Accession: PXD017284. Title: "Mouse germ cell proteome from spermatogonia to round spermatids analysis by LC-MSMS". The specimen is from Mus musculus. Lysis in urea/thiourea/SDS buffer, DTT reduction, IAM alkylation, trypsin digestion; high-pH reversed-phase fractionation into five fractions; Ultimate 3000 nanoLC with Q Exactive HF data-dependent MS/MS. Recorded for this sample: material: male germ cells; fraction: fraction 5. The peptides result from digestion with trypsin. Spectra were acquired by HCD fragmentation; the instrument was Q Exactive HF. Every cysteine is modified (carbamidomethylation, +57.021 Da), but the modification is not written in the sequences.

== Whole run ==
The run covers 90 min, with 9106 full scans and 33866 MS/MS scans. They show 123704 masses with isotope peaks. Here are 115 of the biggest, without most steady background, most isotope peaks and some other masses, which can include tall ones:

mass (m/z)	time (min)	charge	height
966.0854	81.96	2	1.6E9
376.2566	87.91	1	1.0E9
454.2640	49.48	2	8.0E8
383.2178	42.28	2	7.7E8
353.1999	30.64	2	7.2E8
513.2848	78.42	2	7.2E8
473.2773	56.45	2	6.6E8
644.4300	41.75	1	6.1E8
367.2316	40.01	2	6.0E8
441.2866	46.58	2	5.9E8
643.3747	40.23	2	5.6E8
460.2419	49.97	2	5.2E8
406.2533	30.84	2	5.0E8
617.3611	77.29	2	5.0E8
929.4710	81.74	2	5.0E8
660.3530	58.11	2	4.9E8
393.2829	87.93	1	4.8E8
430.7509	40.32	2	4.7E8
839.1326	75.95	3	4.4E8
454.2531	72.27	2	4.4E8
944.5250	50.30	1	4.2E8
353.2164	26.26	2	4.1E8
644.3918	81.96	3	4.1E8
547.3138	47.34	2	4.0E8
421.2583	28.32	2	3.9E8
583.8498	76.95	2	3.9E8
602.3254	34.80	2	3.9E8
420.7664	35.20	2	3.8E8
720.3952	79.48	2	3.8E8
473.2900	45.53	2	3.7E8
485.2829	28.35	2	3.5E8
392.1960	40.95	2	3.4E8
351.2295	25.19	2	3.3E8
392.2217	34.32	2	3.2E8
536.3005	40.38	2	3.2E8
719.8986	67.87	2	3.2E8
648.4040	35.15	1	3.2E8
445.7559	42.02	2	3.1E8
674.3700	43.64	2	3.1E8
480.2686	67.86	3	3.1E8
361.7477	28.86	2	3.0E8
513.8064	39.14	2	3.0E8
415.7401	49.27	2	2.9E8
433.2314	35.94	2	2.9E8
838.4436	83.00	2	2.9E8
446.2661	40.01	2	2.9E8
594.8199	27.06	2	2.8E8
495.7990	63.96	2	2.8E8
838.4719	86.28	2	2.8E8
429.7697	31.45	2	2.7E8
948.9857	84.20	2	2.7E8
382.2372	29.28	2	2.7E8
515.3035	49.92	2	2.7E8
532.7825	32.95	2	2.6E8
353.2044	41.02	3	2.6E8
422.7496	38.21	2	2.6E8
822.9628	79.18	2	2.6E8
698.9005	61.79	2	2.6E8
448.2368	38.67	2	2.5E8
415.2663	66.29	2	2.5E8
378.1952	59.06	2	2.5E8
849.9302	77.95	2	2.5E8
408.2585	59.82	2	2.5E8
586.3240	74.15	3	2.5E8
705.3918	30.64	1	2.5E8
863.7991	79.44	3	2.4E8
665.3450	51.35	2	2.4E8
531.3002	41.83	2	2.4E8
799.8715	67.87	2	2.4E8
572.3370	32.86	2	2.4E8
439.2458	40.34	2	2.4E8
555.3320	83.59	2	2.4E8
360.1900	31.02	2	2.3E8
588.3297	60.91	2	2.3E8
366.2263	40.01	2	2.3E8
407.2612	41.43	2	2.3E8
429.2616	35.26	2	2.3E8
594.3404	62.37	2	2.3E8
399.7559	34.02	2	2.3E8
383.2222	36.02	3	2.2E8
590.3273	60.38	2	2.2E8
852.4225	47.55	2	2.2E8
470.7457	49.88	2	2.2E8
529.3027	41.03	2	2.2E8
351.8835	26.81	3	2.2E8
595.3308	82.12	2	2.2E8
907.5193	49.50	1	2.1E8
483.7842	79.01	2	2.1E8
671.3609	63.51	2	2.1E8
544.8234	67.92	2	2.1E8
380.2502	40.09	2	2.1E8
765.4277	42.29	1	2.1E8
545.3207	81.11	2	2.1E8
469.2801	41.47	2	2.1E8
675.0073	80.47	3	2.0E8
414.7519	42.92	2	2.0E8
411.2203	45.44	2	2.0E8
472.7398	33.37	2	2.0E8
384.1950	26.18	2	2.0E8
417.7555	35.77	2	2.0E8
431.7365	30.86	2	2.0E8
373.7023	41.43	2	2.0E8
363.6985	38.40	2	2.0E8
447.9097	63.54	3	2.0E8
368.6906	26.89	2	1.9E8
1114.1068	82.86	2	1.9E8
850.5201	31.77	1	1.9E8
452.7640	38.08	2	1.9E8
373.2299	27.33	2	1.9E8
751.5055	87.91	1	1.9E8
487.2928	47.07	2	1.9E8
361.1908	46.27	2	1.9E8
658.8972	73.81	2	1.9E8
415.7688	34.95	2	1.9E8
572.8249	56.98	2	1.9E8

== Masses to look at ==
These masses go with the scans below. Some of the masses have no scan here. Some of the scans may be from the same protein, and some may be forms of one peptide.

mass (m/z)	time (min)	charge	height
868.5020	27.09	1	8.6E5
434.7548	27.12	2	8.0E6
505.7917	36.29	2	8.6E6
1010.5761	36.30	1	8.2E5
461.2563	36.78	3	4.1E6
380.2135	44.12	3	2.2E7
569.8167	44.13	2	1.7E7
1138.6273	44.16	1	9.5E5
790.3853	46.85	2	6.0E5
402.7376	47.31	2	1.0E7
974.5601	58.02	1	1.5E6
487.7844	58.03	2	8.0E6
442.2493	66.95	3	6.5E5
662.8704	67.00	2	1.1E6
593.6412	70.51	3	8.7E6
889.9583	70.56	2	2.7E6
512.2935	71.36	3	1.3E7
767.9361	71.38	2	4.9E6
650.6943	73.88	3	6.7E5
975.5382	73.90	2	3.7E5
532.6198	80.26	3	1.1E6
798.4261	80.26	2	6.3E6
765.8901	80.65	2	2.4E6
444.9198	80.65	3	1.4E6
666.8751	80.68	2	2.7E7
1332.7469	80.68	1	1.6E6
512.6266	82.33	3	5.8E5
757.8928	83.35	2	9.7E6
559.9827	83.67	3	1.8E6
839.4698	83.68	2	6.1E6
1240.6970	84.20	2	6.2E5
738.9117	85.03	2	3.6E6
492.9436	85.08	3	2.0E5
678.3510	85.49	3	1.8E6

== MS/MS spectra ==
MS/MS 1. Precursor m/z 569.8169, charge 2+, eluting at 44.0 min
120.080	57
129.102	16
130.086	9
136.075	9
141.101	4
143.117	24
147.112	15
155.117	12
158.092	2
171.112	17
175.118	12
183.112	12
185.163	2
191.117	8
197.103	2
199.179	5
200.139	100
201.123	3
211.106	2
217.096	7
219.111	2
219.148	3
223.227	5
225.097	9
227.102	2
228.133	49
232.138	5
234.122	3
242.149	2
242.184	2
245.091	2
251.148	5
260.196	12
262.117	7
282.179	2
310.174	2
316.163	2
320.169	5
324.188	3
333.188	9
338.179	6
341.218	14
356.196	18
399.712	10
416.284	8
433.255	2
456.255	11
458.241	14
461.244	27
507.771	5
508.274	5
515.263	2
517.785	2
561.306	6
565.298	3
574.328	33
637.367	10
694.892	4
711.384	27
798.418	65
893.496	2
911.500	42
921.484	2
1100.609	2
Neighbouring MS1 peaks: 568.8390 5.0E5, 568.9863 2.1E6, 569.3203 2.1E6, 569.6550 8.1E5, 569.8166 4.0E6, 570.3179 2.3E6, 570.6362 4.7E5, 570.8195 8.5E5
Assignments:
  158.092 y1-NH3
  175.118 y1
  183.112 internal-LS-H2O
  197.103 internal-SH-CO
  200.139 a2
  201.123 internal-LS
  211.106 b2-NH3
  225.097 internal-SH
  228.133 b2
  232.138 y2
  242.149 internal-LQ
  251.148 internal-HL
  316.163 y3-NH3
  320.169 internal-LSH-H2O
  324.188 b3-NH3
  333.188 y3
  338.179 internal-LSH
  341.218 b3
  356.196 y6^2
  399.712 y7^2
  456.255 y8^2
  461.244 y4
  561.306 precursor-NH3^2
  574.328 y5
  711.384 y6
  798.418 y7
  893.496 y8-H2O
  911.500 y8
Ranking:
- NLLSHLQTGR	99%
From: Midasin (Mdn1, A2ANY6)

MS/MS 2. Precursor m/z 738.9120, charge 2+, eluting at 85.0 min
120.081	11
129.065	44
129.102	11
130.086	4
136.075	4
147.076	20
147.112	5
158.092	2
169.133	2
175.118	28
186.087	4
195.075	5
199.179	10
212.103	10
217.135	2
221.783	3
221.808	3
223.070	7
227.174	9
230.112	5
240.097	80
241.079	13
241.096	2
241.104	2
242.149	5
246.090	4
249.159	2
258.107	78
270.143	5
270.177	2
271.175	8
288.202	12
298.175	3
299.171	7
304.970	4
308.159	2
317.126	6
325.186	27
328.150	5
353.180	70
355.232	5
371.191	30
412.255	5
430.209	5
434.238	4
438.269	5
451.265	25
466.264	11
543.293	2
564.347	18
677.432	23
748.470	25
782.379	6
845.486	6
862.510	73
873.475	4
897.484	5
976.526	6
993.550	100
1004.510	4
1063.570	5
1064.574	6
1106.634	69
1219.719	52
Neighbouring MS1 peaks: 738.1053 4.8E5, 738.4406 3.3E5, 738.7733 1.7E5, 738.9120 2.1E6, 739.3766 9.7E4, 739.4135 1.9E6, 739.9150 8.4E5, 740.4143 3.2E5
Assignments:
  136.075 imm. Y
  158.092 y1-NH3
  175.118 y1
  186.087 internal-NA
  199.179 internal-LL-CO
  227.174 internal-LL
  230.112 a2
  240.097 b2-H2O
  241.079 b2-NH3
  242.149 internal-QL
  246.090 internal-MN
  258.107 b2
  271.175 y2-NH3
  288.202 y2
  299.171 internal-NAL
  317.126 internal-MNA
  353.180 b3-H2O
  355.232 internal-QLL
  371.191 b3
  412.255 internal-NALL
  430.209 internal-LMNA
  434.238 y3-NH3
  451.265 y3
  466.264 b4-H2O
  564.347 y4
  677.432 y5
  748.470 y6
  782.379 b7-H2O
  845.486 y7-NH3
  862.510 y7
  976.526 y8-NH3
  993.550 y8
  1106.634 y9
  1219.719 y10
Ranking:
- EQLLMNALLYLR	99%
From: Midasin (Mdn1, A2ANY6)

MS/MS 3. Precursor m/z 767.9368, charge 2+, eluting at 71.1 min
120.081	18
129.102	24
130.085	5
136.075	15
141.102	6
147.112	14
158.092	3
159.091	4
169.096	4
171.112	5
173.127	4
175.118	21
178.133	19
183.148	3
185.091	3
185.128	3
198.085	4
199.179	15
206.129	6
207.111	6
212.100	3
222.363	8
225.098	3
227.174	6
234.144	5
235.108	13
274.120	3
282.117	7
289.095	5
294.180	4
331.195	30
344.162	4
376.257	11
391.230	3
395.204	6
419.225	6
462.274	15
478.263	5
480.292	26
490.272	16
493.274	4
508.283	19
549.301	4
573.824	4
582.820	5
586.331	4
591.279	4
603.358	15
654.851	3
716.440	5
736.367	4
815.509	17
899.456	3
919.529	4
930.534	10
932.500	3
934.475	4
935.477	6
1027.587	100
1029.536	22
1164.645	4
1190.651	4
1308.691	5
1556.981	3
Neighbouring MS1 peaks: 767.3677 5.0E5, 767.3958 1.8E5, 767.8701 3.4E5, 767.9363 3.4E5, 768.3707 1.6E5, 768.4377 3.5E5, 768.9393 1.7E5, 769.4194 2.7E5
Assignments:
  120.081 imm. F
  158.092 y1-NH3
  171.112 internal-IG
  175.118 y1
  185.128 internal-AL
  199.179 a2
  225.098 internal-SH
  227.174 b2
  282.117 internal-GSH
  395.204 internal-IGSH
  480.292 a5
  490.272 b5-H2O
  508.283 b5
  573.824 y10-H2O^2
  582.820 y10^2
  586.331 y5-NH3
  603.358 y5
  654.851 y12^2
  716.440 y6
  815.509 y7
  930.534 y8
  1027.587 y9
  1164.645 y10
  1308.691 y12
Ranking:
- LIGSHPDVLPFALR	99%
From: Midasin (Mdn1, A2ANY6)

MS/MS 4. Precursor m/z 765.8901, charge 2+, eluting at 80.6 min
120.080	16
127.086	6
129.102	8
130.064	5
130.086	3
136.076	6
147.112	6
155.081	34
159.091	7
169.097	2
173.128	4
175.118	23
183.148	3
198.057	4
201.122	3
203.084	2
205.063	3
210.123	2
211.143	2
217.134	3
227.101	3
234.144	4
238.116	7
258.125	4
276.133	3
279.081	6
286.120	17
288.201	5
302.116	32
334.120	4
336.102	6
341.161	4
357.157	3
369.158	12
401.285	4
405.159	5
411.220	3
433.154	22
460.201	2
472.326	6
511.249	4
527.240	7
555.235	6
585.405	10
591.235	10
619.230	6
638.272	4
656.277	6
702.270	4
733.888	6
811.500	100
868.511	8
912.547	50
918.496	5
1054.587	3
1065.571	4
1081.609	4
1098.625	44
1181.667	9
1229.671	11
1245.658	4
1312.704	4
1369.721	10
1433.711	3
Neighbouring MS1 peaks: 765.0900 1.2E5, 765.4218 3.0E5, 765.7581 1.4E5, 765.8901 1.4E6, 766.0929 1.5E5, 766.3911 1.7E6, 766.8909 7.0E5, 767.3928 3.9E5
Assignments:
  127.086 a2
  155.081 b2
  159.091 imm. W
  175.118 y1
  227.101 internal-PE
  258.125 a3
  279.081 internal-MM(+15.99)
  286.120 b3
  288.201 y2
  334.120 internal-M(+15.99)W
  336.102 internal-GMM(+15.99)
  369.158 b4-CH4SO
  401.285 y3
  405.159 a4
  411.220 internal-PELA
  433.154 b4
  472.326 y4
  555.235 b5-CH4SO
  585.405 y5
  591.235 a5
  619.230 b5
  702.270 b6-H2O
  733.888 precursor-CH4SO^2
  811.500 y7
  912.547 y8
  1098.625 y9
  1181.667 y10-CH4SO
  1245.658 y10
  1312.704 y11-CH4SO
  1369.721 y12-CH4SO
  1433.711 y12
Ranking:
- PGMM(+15.99)WTPELALLR	55%
- PGM(+15.99)MWTPELALLR	40%
From: Tetratricopeptide repeat protein 27 (Ttc27, Q8CD92)

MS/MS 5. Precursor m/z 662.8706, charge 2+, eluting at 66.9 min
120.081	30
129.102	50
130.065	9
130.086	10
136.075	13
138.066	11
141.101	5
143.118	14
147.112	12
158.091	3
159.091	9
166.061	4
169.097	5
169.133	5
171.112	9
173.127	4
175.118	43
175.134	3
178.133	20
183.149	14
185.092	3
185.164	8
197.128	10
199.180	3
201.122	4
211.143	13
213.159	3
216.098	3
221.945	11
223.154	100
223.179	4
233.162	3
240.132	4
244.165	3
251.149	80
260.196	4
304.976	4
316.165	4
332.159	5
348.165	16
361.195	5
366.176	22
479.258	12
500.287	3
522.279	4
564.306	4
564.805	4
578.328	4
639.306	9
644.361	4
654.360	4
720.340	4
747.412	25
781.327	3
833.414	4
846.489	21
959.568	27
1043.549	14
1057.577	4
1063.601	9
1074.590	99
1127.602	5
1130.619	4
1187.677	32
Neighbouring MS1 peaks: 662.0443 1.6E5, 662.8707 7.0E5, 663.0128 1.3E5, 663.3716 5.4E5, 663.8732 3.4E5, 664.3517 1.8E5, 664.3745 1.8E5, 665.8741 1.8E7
Assignments:
  158.091 y1-NH3
  175.118 y1
  185.164 internal-LV-CO
  213.159 internal-LV
  216.098 internal-SQ
  223.154 a2
  251.149 b2
  348.165 b3-H2O
  366.176 b3
  479.258 b4
  578.328 b5
  654.360 precursor-NH3^2
  747.412 y6
  846.489 y7
  959.568 y8
  1074.590 y9
  1187.677 y10
Ranking:
- HLDLVSQMIIR	99%
From: Midasin (Mdn1, A2ANY6)

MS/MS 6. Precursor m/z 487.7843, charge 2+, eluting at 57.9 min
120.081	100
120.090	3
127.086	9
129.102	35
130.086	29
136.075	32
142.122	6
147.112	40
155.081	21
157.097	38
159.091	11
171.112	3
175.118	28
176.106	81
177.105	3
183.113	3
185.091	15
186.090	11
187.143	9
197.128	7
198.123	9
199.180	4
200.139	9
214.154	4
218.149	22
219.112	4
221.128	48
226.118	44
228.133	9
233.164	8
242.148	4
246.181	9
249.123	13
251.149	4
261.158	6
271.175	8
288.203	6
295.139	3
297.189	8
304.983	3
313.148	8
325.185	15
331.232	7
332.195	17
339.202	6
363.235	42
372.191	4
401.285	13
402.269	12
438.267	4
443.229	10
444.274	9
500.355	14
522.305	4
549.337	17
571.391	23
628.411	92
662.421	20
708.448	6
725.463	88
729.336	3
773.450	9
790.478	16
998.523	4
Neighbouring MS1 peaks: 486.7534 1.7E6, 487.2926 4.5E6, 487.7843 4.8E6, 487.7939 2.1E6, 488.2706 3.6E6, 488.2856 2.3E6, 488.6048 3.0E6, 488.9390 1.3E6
Assignments:
  120.081 imm. F
  129.102 y1-H2O
  130.086 y1-NH3
  147.112 y1
  157.097 a2
  185.091 b2
  200.139 y2-H2O
  218.149 y2
  295.139 b3-H2O
  313.148 b3
  331.232 y3
  332.195 internal-LFA
  339.202 internal-PQL
  402.269 y4
  444.274 y8^2
  549.337 y5
  662.421 y6
  773.450 y7-NH3
  790.478 y7
Ranking:
- SPQLFALAK	99%
From: Tetratricopeptide repeat protein 27 (Ttc27, Q8CD92)

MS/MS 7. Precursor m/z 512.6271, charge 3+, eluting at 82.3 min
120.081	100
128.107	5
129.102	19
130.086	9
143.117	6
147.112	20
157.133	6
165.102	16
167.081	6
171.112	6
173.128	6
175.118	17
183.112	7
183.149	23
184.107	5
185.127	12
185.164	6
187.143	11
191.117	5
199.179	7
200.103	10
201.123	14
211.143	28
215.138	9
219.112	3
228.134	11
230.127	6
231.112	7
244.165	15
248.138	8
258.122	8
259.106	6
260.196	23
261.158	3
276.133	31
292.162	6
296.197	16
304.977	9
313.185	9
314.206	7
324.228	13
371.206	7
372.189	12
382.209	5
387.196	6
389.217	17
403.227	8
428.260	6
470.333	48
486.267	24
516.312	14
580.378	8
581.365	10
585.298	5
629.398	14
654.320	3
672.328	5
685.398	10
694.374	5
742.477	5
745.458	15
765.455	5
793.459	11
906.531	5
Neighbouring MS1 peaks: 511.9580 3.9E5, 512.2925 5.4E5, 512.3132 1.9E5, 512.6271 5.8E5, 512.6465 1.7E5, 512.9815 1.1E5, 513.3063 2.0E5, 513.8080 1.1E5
Assignments:
  120.081 imm. F
  129.102 y1-H2O
  130.086 y1-NH3
  147.112 y1
  183.149 internal-PI-CO
  187.143 y3^2
  211.143 internal-PI
  248.138 a2
  258.122 b2-H2O
  259.106 b2-NH3
  260.196 y2
  261.158 internal-FL
  276.133 b2
  324.228 internal-PIL
  371.206 b3-H2O
  372.189 b3-NH3
  389.217 b3
  470.333 y4
  486.267 internal-FQPI
  581.365 y5-NH3
  585.298 b5-H2O
  672.328 b6-H2O
  745.458 y6
Ranking:
- QFLVDSVFQPILK selected as M+2	99%
From: Midasin (Mdn1, A2ANY6)

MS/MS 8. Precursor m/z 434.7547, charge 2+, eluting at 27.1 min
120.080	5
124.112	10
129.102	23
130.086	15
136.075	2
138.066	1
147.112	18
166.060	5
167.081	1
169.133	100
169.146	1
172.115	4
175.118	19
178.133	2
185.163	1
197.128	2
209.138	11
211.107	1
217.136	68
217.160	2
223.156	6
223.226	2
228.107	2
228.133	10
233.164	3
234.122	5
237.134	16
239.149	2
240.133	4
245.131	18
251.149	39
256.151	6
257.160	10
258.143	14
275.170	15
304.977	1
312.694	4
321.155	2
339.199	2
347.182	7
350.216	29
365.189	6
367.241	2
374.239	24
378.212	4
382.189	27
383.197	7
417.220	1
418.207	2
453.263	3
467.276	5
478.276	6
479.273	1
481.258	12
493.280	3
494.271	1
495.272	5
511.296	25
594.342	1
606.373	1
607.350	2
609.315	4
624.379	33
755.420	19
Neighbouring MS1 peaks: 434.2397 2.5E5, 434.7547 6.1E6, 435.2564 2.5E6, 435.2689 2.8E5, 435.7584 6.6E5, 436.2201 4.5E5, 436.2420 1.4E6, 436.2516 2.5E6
Assignments:
  129.102 y1-H2O
  130.086 y1-NH3
  147.112 y1
  209.138 internal-HV-CO
  217.136 a2
  223.156 internal-LH-CO
  228.133 internal-VQ
  237.134 internal-HV
  245.131 b2
  251.149 internal-LH
  256.151 y4^2
  257.160 y2-H2O
  258.143 y2-NH3
  275.170 y2
  312.694 y5^2
  350.216 internal-LHV
  365.189 internal-HVQ
  374.239 y3
  378.212 y6^2
  382.189 internal-MLH
  467.276 a4
  478.276 internal-LHVQ
  481.258 internal-MLHV
  494.271 y4-NH3
  495.272 b4
  511.296 y4
  594.342 b5
  607.350 y5-NH3
  624.379 y5
  755.420 y6
Ranking:
- LMLHVQK	99%
From: Midasin (Mdn1, A2ANY6)

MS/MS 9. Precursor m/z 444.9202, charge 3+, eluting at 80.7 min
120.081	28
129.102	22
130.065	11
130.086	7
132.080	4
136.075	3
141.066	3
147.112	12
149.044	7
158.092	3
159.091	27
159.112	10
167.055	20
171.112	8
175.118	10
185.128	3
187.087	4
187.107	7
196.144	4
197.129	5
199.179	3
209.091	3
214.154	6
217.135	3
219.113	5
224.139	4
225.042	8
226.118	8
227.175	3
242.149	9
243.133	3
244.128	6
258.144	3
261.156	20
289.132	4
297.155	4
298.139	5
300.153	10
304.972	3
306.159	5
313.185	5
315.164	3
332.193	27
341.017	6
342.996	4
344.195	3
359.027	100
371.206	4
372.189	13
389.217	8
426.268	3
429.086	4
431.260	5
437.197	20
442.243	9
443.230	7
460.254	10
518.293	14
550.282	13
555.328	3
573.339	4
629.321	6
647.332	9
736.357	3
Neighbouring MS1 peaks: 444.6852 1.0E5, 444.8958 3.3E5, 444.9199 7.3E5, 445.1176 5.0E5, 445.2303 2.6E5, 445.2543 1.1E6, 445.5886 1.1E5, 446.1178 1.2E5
Assignments:
  120.081 imm. F
  129.102 y1-H2O
  130.086 y1-NH3
  147.112 y1
  214.154 a2
  224.139 b2-H2O
  242.149 b2
  244.128 y2-NH3
  258.144 internal-SVA
  261.156 y2
  315.164 y3-NH3
  332.193 y3
  371.206 b3-H2O
  372.189 b3-NH3
  389.217 b3
  431.260 y4
  442.243 b4-H2O
  443.230 b4-NH3
  460.254 b4
  518.293 y5
  555.328 b5-H2O
  573.339 b5
  629.321 y6-H2O
  647.332 y6
Ranking:
- QLFALLESVANK	99%
From: Midasin (Mdn1, A2ANY6)

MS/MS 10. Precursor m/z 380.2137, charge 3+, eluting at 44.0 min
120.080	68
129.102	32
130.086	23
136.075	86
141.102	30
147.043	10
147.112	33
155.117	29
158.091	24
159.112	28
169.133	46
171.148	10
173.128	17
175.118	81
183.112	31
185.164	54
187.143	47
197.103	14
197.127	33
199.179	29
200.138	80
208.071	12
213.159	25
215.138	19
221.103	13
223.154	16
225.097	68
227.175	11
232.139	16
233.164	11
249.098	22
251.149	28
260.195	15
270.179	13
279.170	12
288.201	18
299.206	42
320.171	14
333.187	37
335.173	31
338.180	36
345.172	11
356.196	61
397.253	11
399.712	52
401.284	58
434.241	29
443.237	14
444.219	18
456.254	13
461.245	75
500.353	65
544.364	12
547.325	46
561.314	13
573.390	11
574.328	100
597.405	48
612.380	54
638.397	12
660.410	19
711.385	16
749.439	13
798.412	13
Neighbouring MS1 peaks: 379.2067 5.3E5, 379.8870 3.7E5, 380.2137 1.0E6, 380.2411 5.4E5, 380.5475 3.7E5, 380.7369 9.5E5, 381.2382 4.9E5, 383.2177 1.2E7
The same neutral mass as scan 1, at another charge and at about the same time. Recurring here: scan 1's y3, y4, y5, y6, y6^2, y7, y7^2 and y8^2.
Assignments:
  158.091 y1-NH3
  175.118 y1
  200.138 a2
  232.139 y2
  320.171 internal-LSH-H2O
  333.187 y3
  338.180 internal-LSH
  356.196 y6^2
  399.712 y7^2
  443.237 y4-H2O
  444.219 y4-NH3
  456.254 y8^2
  461.245 y4
  574.328 y5
  711.385 y6
  798.412 y7
Ranking:
- NLLSHLQTGR	99%
From: Midasin (Mdn1, A2ANY6)

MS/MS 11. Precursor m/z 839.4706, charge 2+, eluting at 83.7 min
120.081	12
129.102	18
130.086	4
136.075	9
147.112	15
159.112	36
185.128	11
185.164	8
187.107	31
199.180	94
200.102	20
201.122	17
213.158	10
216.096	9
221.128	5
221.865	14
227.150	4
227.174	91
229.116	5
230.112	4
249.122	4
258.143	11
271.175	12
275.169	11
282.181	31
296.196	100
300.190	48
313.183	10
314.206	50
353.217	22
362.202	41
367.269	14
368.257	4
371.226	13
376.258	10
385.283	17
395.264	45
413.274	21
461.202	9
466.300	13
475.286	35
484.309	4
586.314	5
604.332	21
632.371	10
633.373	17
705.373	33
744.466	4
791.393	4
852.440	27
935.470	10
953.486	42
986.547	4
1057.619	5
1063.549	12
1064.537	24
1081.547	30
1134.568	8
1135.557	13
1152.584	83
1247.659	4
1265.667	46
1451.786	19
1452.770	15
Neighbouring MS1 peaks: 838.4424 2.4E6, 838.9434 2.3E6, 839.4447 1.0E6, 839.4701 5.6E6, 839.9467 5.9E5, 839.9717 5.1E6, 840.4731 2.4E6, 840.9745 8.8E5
Assignments:
  120.081 imm. F
  129.102 y1-H2O
  130.086 y1-NH3
  147.112 y1
  159.112 internal-SV-CO
  185.128 internal-LA
  185.164 internal-VL-CO
  187.107 internal-SV
  199.180 a2
  200.102 internal-AQ
  201.122 internal-LS
  213.158 internal-VL
  216.096 internal-SQ
  221.128 internal-TF-CO
  227.174 b2
  230.112 internal-QT
  249.122 internal-TF
  258.143 y2-NH3
  275.169 y2
  282.181 internal-LSV-H2O
  296.196 b3-H2O
  300.190 internal-LSV
  313.183 internal-LAQ
  314.206 b3
  362.202 y3
  371.226 internal-SVLA
  395.264 b4-H2O
  413.274 b4
  475.286 y4
  586.314 y5-H2O
  604.332 y5
  705.373 y6
  852.440 y7
  953.486 y8
  1081.547 y9
  1134.568 y10-H2O
  1135.557 y10-NH3
  1152.584 y10
  1247.659 y11-H2O
  1265.667 y11
Ranking:
- LLSVLAQTFTELSQK	99%
From: Midasin (Mdn1, A2ANY6)

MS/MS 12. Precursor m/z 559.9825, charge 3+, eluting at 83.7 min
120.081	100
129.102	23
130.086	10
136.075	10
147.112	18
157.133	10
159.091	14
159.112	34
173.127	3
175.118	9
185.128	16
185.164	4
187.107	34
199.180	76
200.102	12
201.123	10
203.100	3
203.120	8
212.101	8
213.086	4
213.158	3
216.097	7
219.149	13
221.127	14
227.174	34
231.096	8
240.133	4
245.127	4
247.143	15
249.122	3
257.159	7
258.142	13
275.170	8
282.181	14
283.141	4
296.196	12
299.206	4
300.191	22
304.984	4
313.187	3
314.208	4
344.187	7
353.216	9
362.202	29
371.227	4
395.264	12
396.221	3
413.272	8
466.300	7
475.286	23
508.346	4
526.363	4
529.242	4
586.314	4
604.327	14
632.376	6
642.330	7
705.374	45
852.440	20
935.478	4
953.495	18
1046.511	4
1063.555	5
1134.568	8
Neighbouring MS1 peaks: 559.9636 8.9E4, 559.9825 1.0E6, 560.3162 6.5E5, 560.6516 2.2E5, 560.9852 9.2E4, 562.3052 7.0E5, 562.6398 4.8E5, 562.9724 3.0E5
Same neutral mass as scan 11, in a different charge state and at about the same time. The peaks in common include scan 11's y1, y2, y3, y4, y5, y6, y7 and y8.
Assignments:
  120.081 imm. F
  129.102 y1-H2O
  130.086 y1-NH3
  147.112 y1
  157.133 internal-LA-CO
  159.112 internal-SV-CO
  173.127 internal-LS-CO
  185.128 internal-LA
  185.164 internal-VL-CO
  187.107 internal-SV
  199.180 a2
  200.102 internal-AQ
  201.123 internal-LS
  203.100 internal-TE-CO
  213.086 internal-TE-H2O
  213.158 internal-VL
  216.097 internal-SQ
  221.127 internal-TF-CO
  227.174 b2
  231.096 internal-TE
  249.122 internal-TF
  257.159 y2-H2O
  258.142 y2-NH3
  275.170 y2
  282.181 internal-LSV-H2O
  296.196 b3-H2O
  300.191 internal-LSV
  313.187 internal-LAQ
  314.208 b3
  344.187 y3-H2O
  362.202 y3
  371.227 internal-SVLA
  395.264 b4-H2O
  413.272 b4
  475.286 y4
  508.346 b5-H2O
  586.314 y5-H2O
  604.327 y5
  705.374 y6
  852.440 y7
  935.478 y8-H2O
  953.495 y8
  1134.568 y10-H2O
Ranking:
- LLSVLAQTFTELSQK	99%
From: Midasin (Mdn1, A2ANY6)

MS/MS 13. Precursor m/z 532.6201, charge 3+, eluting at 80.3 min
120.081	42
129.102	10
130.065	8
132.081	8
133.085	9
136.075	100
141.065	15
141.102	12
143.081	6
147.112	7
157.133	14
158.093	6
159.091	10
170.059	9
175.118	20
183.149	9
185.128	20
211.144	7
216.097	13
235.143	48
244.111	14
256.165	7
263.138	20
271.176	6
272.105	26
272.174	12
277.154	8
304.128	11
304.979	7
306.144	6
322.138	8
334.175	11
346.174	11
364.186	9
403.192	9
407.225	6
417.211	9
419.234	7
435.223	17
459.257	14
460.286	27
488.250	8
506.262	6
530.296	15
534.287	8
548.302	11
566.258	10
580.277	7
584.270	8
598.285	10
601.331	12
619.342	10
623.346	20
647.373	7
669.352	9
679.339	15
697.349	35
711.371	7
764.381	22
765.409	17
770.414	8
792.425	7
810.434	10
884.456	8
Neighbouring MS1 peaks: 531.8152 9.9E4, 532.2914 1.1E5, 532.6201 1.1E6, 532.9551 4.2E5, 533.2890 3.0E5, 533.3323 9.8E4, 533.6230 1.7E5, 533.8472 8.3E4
Assignments:
  120.081 imm. F
  136.075 imm. Y
  158.093 y1-NH3
  175.118 y1
  216.097 b2
  271.176 y2-NH3
  460.286 y4
  623.346 y5
  770.414 y6
  884.456 y7
Ranking:
- NTVQGIVNFYTALR	90%
From: Midasin (Mdn1, A2ANY6)

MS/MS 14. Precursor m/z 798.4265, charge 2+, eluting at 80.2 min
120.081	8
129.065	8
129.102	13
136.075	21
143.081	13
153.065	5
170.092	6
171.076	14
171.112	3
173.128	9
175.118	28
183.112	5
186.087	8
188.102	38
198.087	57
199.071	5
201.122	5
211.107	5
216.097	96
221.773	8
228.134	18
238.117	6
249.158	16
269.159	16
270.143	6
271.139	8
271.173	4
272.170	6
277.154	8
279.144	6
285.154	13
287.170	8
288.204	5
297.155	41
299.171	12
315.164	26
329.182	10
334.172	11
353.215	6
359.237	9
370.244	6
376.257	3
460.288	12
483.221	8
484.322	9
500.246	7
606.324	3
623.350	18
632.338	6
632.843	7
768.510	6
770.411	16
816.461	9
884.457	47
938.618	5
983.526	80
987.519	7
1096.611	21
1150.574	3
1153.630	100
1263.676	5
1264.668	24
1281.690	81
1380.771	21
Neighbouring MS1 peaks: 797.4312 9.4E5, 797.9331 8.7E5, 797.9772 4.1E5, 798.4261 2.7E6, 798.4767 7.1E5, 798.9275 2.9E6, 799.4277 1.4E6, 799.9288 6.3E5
Same neutral mass as scan 13, in a different charge state and at about the same time. Shared peaks include scan 13's b2, y1, y4, y5, y6 and y7.
Assignments:
  120.081 imm. F
  136.075 imm. Y
  171.112 internal-GI
  173.128 internal-TV-CO
  175.118 y1
  183.112 internal-TV-H2O
  186.087 internal-QG
  188.102 a2
  198.087 b2-H2O
  199.071 b2-NH3
  201.122 internal-TV
  216.097 b2
  228.134 internal-VQ
  271.173 y2-NH3
  285.154 internal-VQG
  287.170 a3
  288.204 y2
  297.155 b3-H2O
  299.171 internal-QGI
  315.164 b3
  329.182 internal-TVQ
  359.237 y3
  460.288 y4
  483.221 b5-NH3
  500.246 b5
  606.324 y5-NH3
  623.350 y5
  632.338 y11-H2O^2
  632.843 y11-NH3^2
  770.411 y6
  884.457 y7
  983.526 y8
  1096.611 y9
  1153.630 y10
  1263.676 y11-H2O
  1264.668 y11-NH3
  1281.690 y11
  1380.771 y12
Ranking:
- NTVQGIVNFYTALR	99%
From: Midasin (Mdn1, A2ANY6)

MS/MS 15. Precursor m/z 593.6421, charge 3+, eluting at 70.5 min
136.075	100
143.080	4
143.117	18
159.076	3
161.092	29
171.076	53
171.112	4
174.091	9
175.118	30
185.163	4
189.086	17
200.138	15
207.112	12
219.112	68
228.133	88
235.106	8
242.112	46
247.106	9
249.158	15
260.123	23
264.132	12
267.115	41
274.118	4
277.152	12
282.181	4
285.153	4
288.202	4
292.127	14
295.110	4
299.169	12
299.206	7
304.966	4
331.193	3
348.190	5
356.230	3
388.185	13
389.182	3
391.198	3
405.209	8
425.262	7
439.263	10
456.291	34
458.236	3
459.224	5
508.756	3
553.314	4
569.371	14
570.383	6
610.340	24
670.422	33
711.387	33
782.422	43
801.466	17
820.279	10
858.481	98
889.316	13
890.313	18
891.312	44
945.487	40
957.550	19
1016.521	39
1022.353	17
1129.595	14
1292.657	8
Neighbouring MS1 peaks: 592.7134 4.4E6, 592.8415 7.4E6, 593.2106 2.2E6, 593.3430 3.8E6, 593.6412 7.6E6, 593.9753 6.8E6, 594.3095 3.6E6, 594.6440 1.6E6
Assignments:
  136.075 imm. Y
  143.117 internal-AV-CO
  159.076 internal-SA
  161.092 a2
  171.076 b2-H2O
  171.112 internal-AV
  175.118 y1
  189.086 b2
  200.138 internal-VQ-CO
  207.112 internal-AY-CO
  228.133 internal-VQ
  235.106 internal-AY
  242.112 b3-H2O
  249.158 internal-YL-CO
  260.123 b3
  264.132 internal-QY-CO
  277.152 internal-YL
  288.202 y2
  292.127 internal-QY
  299.169 internal-AVQ
  348.190 internal-YLA
  391.198 internal-VQY
  405.209 internal-QYL
  425.262 y3
  553.314 y4
  610.340 y5
  711.387 y6
  782.422 y7
  945.487 y8
  1016.521 y9
  1129.595 y10
  1292.657 y11
Ranking:
- TSAVQYLAYATGQHLR	99%
From: Midasin (Mdn1, A2ANY6)

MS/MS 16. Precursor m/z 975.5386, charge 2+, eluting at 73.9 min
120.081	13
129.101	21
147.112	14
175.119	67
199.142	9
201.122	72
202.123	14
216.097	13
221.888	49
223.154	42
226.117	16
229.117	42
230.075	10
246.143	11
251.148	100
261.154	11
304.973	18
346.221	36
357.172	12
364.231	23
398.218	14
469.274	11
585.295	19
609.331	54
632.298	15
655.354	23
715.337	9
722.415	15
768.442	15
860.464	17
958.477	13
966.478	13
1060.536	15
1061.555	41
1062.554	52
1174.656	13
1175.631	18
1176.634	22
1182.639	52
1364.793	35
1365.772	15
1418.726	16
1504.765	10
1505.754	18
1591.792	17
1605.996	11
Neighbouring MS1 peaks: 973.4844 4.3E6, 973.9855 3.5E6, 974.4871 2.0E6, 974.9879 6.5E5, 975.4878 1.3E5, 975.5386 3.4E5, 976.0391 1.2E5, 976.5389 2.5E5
Assignments:
  129.101 y1-H2O
  147.112 y1
  223.154 a2
  251.148 b2
  261.154 y2
  346.221 b3-H2O
  364.231 b3
  632.298 y5
  655.354 b5
  768.442 b6
  1182.639 y10
Ranking:
- HLIYQIPQLLVNQENK	90%
From: Midasin (Mdn1, A2ANY6)

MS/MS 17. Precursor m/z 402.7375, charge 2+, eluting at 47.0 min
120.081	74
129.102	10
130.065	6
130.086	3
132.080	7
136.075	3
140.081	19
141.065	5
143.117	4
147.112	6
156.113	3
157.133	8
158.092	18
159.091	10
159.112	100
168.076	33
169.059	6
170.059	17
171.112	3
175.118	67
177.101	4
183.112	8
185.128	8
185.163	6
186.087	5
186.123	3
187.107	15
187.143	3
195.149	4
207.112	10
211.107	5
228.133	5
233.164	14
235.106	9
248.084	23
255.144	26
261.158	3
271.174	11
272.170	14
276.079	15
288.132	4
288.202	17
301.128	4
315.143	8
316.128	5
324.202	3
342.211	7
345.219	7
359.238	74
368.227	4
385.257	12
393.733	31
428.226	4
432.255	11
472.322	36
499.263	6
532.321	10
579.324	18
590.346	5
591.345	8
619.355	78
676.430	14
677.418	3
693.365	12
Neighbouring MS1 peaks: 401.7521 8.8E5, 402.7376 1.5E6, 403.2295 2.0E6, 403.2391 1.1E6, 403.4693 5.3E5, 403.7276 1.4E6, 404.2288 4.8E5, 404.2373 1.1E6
Assignments:
  120.081 imm. F
  157.133 internal-IA-CO
  158.092 a2
  168.076 b2-H2O
  169.059 b2-NH3
  175.118 y1
  185.128 internal-IA
  186.087 b2
  233.164 internal-FI-CO
  261.158 internal-FI
  271.174 y2-NH3
  288.202 y2
  315.143 b3-H2O
  316.128 b3-NH3
  342.211 y3-NH3
  359.238 y3
  393.733 precursor-H2O^2
  428.226 b4-H2O
  472.322 y4
  499.263 b5-H2O
Ranking:
- QGFIALR	55%
- QGFLALR	35%
- anything else	10%
From: Midasin (Mdn1, A2ANY6)

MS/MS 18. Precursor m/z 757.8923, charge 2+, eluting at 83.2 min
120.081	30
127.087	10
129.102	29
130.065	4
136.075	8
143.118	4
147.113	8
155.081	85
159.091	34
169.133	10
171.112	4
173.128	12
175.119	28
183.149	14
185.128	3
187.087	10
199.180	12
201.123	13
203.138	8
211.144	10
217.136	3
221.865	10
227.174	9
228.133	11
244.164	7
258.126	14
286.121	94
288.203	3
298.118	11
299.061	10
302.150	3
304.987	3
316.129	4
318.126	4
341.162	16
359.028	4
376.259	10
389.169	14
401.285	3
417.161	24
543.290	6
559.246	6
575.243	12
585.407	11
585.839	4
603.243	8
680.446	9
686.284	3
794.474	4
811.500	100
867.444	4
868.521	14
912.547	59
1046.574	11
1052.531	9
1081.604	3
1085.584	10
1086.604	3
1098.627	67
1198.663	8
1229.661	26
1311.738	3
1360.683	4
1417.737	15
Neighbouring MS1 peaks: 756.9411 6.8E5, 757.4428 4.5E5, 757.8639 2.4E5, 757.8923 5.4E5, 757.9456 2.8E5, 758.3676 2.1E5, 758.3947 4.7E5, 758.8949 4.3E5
Assignments:
  127.087 a2
  155.081 b2
  159.091 imm. W
  175.119 y1
  185.128 internal-LA
  199.180 internal-LL-CO
  227.174 internal-LL
  258.126 a3
  286.121 b3
  288.203 y2
  318.126 internal-MW
  389.169 a4
  401.285 y3
  417.161 b4
  575.243 a5
  585.407 y5
  603.243 b5
  794.474 y7-NH3
  811.500 y7
  912.547 y8
  1081.604 y9-NH3
  1098.627 y9
  1229.661 y10
  1417.737 y12
Ranking:
- PGMMWTPELALLR	99%
From: Tetratricopeptide repeat protein 27 (Ttc27, Q8CD92)

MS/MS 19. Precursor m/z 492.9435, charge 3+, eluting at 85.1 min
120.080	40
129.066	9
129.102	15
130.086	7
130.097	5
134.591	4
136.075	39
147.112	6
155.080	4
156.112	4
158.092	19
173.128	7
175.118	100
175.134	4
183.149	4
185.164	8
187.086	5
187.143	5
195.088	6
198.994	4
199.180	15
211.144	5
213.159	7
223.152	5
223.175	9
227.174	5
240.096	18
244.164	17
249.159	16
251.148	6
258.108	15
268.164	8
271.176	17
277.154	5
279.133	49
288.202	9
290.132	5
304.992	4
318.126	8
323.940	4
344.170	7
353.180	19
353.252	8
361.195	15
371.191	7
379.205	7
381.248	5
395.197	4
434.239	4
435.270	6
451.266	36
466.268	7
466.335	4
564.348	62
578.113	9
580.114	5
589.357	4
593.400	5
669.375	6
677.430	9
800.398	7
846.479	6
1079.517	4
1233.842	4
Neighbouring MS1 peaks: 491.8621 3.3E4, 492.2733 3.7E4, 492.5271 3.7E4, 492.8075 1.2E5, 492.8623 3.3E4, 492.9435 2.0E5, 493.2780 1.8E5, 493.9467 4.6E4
The same neutral mass as scan 2, in a different charge state and at about the same time. Shared peaks include scan 2's b2, b3, y1, y2, y3, y4 and y5.
Assignments:
  136.075 imm. Y
  158.092 y1-NH3
  175.118 y1
  199.180 internal-LL-CO
  227.174 internal-LL
  240.096 b2-H2O
  249.159 internal-LY-CO
  258.108 b2
  271.176 y2-NH3
  277.154 internal-LY
  288.202 y2
  353.180 b3-H2O
  371.191 b3
  434.239 y3-NH3
  451.266 y3
  466.268 b4-H2O
  564.348 y4
  677.430 y5
  800.398 b7
Ranking:
- EQLLMNALLYLR	99%
From: Midasin (Mdn1, A2ANY6)

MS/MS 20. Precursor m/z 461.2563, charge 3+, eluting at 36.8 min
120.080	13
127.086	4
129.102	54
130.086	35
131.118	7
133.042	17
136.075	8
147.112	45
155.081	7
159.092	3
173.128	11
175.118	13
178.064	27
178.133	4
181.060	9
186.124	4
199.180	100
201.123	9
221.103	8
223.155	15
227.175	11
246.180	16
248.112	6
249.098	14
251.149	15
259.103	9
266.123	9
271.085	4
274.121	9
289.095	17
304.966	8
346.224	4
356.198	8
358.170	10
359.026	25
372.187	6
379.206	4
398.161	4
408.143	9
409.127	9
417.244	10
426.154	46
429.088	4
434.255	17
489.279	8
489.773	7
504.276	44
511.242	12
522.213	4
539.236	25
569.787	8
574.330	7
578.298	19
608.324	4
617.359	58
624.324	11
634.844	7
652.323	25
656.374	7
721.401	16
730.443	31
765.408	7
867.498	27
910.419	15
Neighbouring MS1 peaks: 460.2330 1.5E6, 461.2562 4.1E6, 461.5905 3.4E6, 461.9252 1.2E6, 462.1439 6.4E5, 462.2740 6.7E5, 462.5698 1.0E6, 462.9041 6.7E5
Assignments:
  129.102 y1-H2O
  130.086 y1-NH3
  133.042 imm. C(cam)
  147.112 y1
  173.128 internal-IS-CO
  199.180 a2
  201.123 internal-IS
  223.155 internal-HI-CO
  227.175 b2
  246.180 y2
  251.149 internal-HI
  259.103 internal-SGN
  266.123 internal-QH
  274.121 internal-IC
  289.095 internal-CQ
  358.170 internal-SGNV
  372.187 internal-ISGN
  379.206 internal-QHI
  417.244 y4
  426.154 internal-CQH
  434.255 y8^2
  489.279 y9-H2O^2
  489.773 y9-NH3^2
  504.276 y5
  539.236 internal-ICQH
  569.787 y10-NH3^2
  578.298 y10^2
  617.359 y6
  624.324 a5
  634.844 y11^2
  652.323 b5
  730.443 y7
  765.408 b6
  867.498 y8
Ranking:
- LICQHIISGNVK	99%
From: Midasin (Mdn1, A2ANY6)

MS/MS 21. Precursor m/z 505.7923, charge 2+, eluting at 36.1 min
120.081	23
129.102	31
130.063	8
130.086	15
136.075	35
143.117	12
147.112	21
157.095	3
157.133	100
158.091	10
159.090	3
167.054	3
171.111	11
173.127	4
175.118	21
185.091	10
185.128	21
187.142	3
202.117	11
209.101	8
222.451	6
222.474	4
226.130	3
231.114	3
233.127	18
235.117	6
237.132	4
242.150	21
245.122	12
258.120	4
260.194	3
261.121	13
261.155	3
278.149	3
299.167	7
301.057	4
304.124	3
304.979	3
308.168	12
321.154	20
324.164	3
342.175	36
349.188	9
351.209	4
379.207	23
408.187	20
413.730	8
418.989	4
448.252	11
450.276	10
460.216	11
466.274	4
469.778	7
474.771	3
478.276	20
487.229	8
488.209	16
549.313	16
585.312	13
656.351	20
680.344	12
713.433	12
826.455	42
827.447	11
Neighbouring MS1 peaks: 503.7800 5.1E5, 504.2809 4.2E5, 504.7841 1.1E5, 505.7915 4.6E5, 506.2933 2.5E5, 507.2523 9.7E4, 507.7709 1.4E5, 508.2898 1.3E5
Assignments:
  129.102 y1-H2O
  130.086 y1-NH3
  147.112 y1
  157.133 a2
  185.128 b2
  242.150 b3
  261.121 y2-NH3
  278.149 y2
  308.168 internal-AHV
  349.188 y3
  379.207 internal-GLAH
  413.730 y8^2
  448.252 y4
  585.312 y5
  656.351 y6
  826.455 y8
Ranking:
- AIGLAHVAMK	99%
From: Tetratricopeptide repeat protein 27 (Ttc27, Q8CD92)

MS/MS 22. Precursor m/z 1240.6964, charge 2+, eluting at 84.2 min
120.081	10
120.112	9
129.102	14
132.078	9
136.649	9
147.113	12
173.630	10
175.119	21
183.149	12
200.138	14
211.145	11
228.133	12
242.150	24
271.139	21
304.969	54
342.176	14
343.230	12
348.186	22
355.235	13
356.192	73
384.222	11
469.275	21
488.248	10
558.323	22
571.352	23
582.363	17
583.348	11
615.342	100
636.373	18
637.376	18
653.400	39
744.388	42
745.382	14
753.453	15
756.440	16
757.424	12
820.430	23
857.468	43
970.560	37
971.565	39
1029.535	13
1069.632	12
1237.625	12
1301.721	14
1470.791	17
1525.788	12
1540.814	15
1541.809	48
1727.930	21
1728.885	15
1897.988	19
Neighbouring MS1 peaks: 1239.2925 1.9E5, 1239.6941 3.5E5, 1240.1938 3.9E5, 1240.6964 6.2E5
Assignments:
  129.102 y1-H2O
  147.113 y1
  183.149 internal-PI-CO
  200.138 a2
  211.145 internal-PI
  228.133 b2
  242.150 internal-LQ
  348.186 y4
  355.235 internal-LQL
  356.192 b3
  469.275 b4
  558.323 y6
  582.363 b5
  615.342 y7
  636.373 b6-NH3
  637.376 b6-NH3 13C
  653.400 b6
  744.388 y8
  857.468 y9
  970.560 y10
  971.565 y10 13C
  1069.632 y11
  1470.791 y15
  1541.809 y16
  1727.930 y18
  1897.988 y20
Ranking:
- NLQLLAVSVASQN(+0.98)AVLLEGPIGSGK selected as M+1	55%
- NLQLLAVSVASQNAVLLEGPIGSGK selected as M+2	20%
- NLQLLAVSVASQ(+0.98)NAVLLEGPIGSGK selected as M+1	15%
From: Midasin (Mdn1, A2ANY6)

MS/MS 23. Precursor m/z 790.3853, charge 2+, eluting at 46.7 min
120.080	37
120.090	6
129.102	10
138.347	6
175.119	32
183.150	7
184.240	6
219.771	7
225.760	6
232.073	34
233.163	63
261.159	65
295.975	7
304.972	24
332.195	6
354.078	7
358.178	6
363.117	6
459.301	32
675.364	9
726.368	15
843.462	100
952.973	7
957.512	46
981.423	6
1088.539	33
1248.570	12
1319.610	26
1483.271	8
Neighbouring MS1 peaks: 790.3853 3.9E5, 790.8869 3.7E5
Assignments:
  120.080 imm. F
  175.119 y1
  232.073 internal-AC
  233.163 a2
  261.159 b2
  332.195 b3
  459.301 y4
  843.462 y8
  957.512 y9
  1088.539 y10
  1248.570 y11
  1319.610 y12
Ranking:
- LFACMNPATDVGKR	99%
From: Midasin (Mdn1, A2ANY6)

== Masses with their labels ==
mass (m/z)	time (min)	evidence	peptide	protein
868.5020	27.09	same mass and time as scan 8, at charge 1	LMLHVQK	Mdn1
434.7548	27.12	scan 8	LMLHVQK	Mdn1
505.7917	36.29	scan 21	AIGLAHVAMK	Ttc27
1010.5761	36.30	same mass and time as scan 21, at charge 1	AIGLAHVAMK	Ttc27
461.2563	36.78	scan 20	LICQHIISGNVK	Mdn1
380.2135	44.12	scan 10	NLLSHLQTGR	Mdn1
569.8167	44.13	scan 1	NLLSHLQTGR	Mdn1
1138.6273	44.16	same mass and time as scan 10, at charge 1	NLLSHLQTGR	Mdn1
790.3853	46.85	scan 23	LFACMNPATDVGKR	Mdn1
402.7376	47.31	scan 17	QGFIALR (I or L uncertain)	Mdn1
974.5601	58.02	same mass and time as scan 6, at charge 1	SPQLFALAK	Ttc27
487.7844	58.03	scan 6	SPQLFALAK	Ttc27
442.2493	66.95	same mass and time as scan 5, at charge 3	HLDLVSQMIIR	Mdn1
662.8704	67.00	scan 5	HLDLVSQMIIR	Mdn1
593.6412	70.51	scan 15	TSAVQYLAYATGQHLR	Mdn1
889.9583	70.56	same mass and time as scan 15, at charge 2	TSAVQYLAYATGQHLR	Mdn1
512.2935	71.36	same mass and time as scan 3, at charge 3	LIGSHPDVLPFALR	Mdn1
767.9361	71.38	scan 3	LIGSHPDVLPFALR	Mdn1
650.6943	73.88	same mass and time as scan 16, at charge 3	HLIYQIPQLLVNQENK	Mdn1
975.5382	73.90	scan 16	HLIYQIPQLLVNQENK	Mdn1
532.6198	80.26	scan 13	NTVQGIVNFYTALR	Mdn1
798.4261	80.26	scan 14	NTVQGIVNFYTALR	Mdn1
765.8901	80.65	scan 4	PGMM(+15.99)WTPELALLR (site uncertain)	Ttc27
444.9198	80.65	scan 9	QLFALLESVANK	Mdn1
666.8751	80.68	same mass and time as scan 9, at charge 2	QLFALLESVANK	Mdn1
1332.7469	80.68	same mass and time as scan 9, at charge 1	QLFALLESVANK	Mdn1
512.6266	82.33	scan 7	QFLVDSVFQPILK selected as M+2	Mdn1
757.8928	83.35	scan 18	PGMMWTPELALLR	Ttc27
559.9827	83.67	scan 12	LLSVLAQTFTELSQK	Mdn1
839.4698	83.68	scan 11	LLSVLAQTFTELSQK	Mdn1
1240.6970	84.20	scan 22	NLQLLAVSVASQN(+0.98)AVLLEGPIGSGK selected as M+1 (uncertain)	Mdn1
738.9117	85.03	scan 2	EQLLMNALLYLR	Mdn1
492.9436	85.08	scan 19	EQLLMNALLYLR	Mdn1
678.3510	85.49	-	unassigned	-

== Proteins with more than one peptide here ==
- Scans 1, 2, 3, 5, 7, 8, 9, 10, 11, 12, 13, 14, 15, 16, 17, 19, 20, 22 and 23: 15 peptides of Midasin (Mdn1, A2ANY6). These scans cover residues 101-114, 311-335, 681-696, 764-770, 875-888, 928-941, 1005-1016, 1263-1269, 2617-2628, 2749-2764, 3261-3270, 3487-3498, 3791-3801, 4634-4648 and 5260-5272 of its 5589 residues.
- Scans 4, 6, 18 and 21: 3 peptides of Tetratricopeptide repeat protein 27 (Ttc27, Q8CD92). These scans cover residues 2-14, 204-212 and 768-777 of its 847 residues.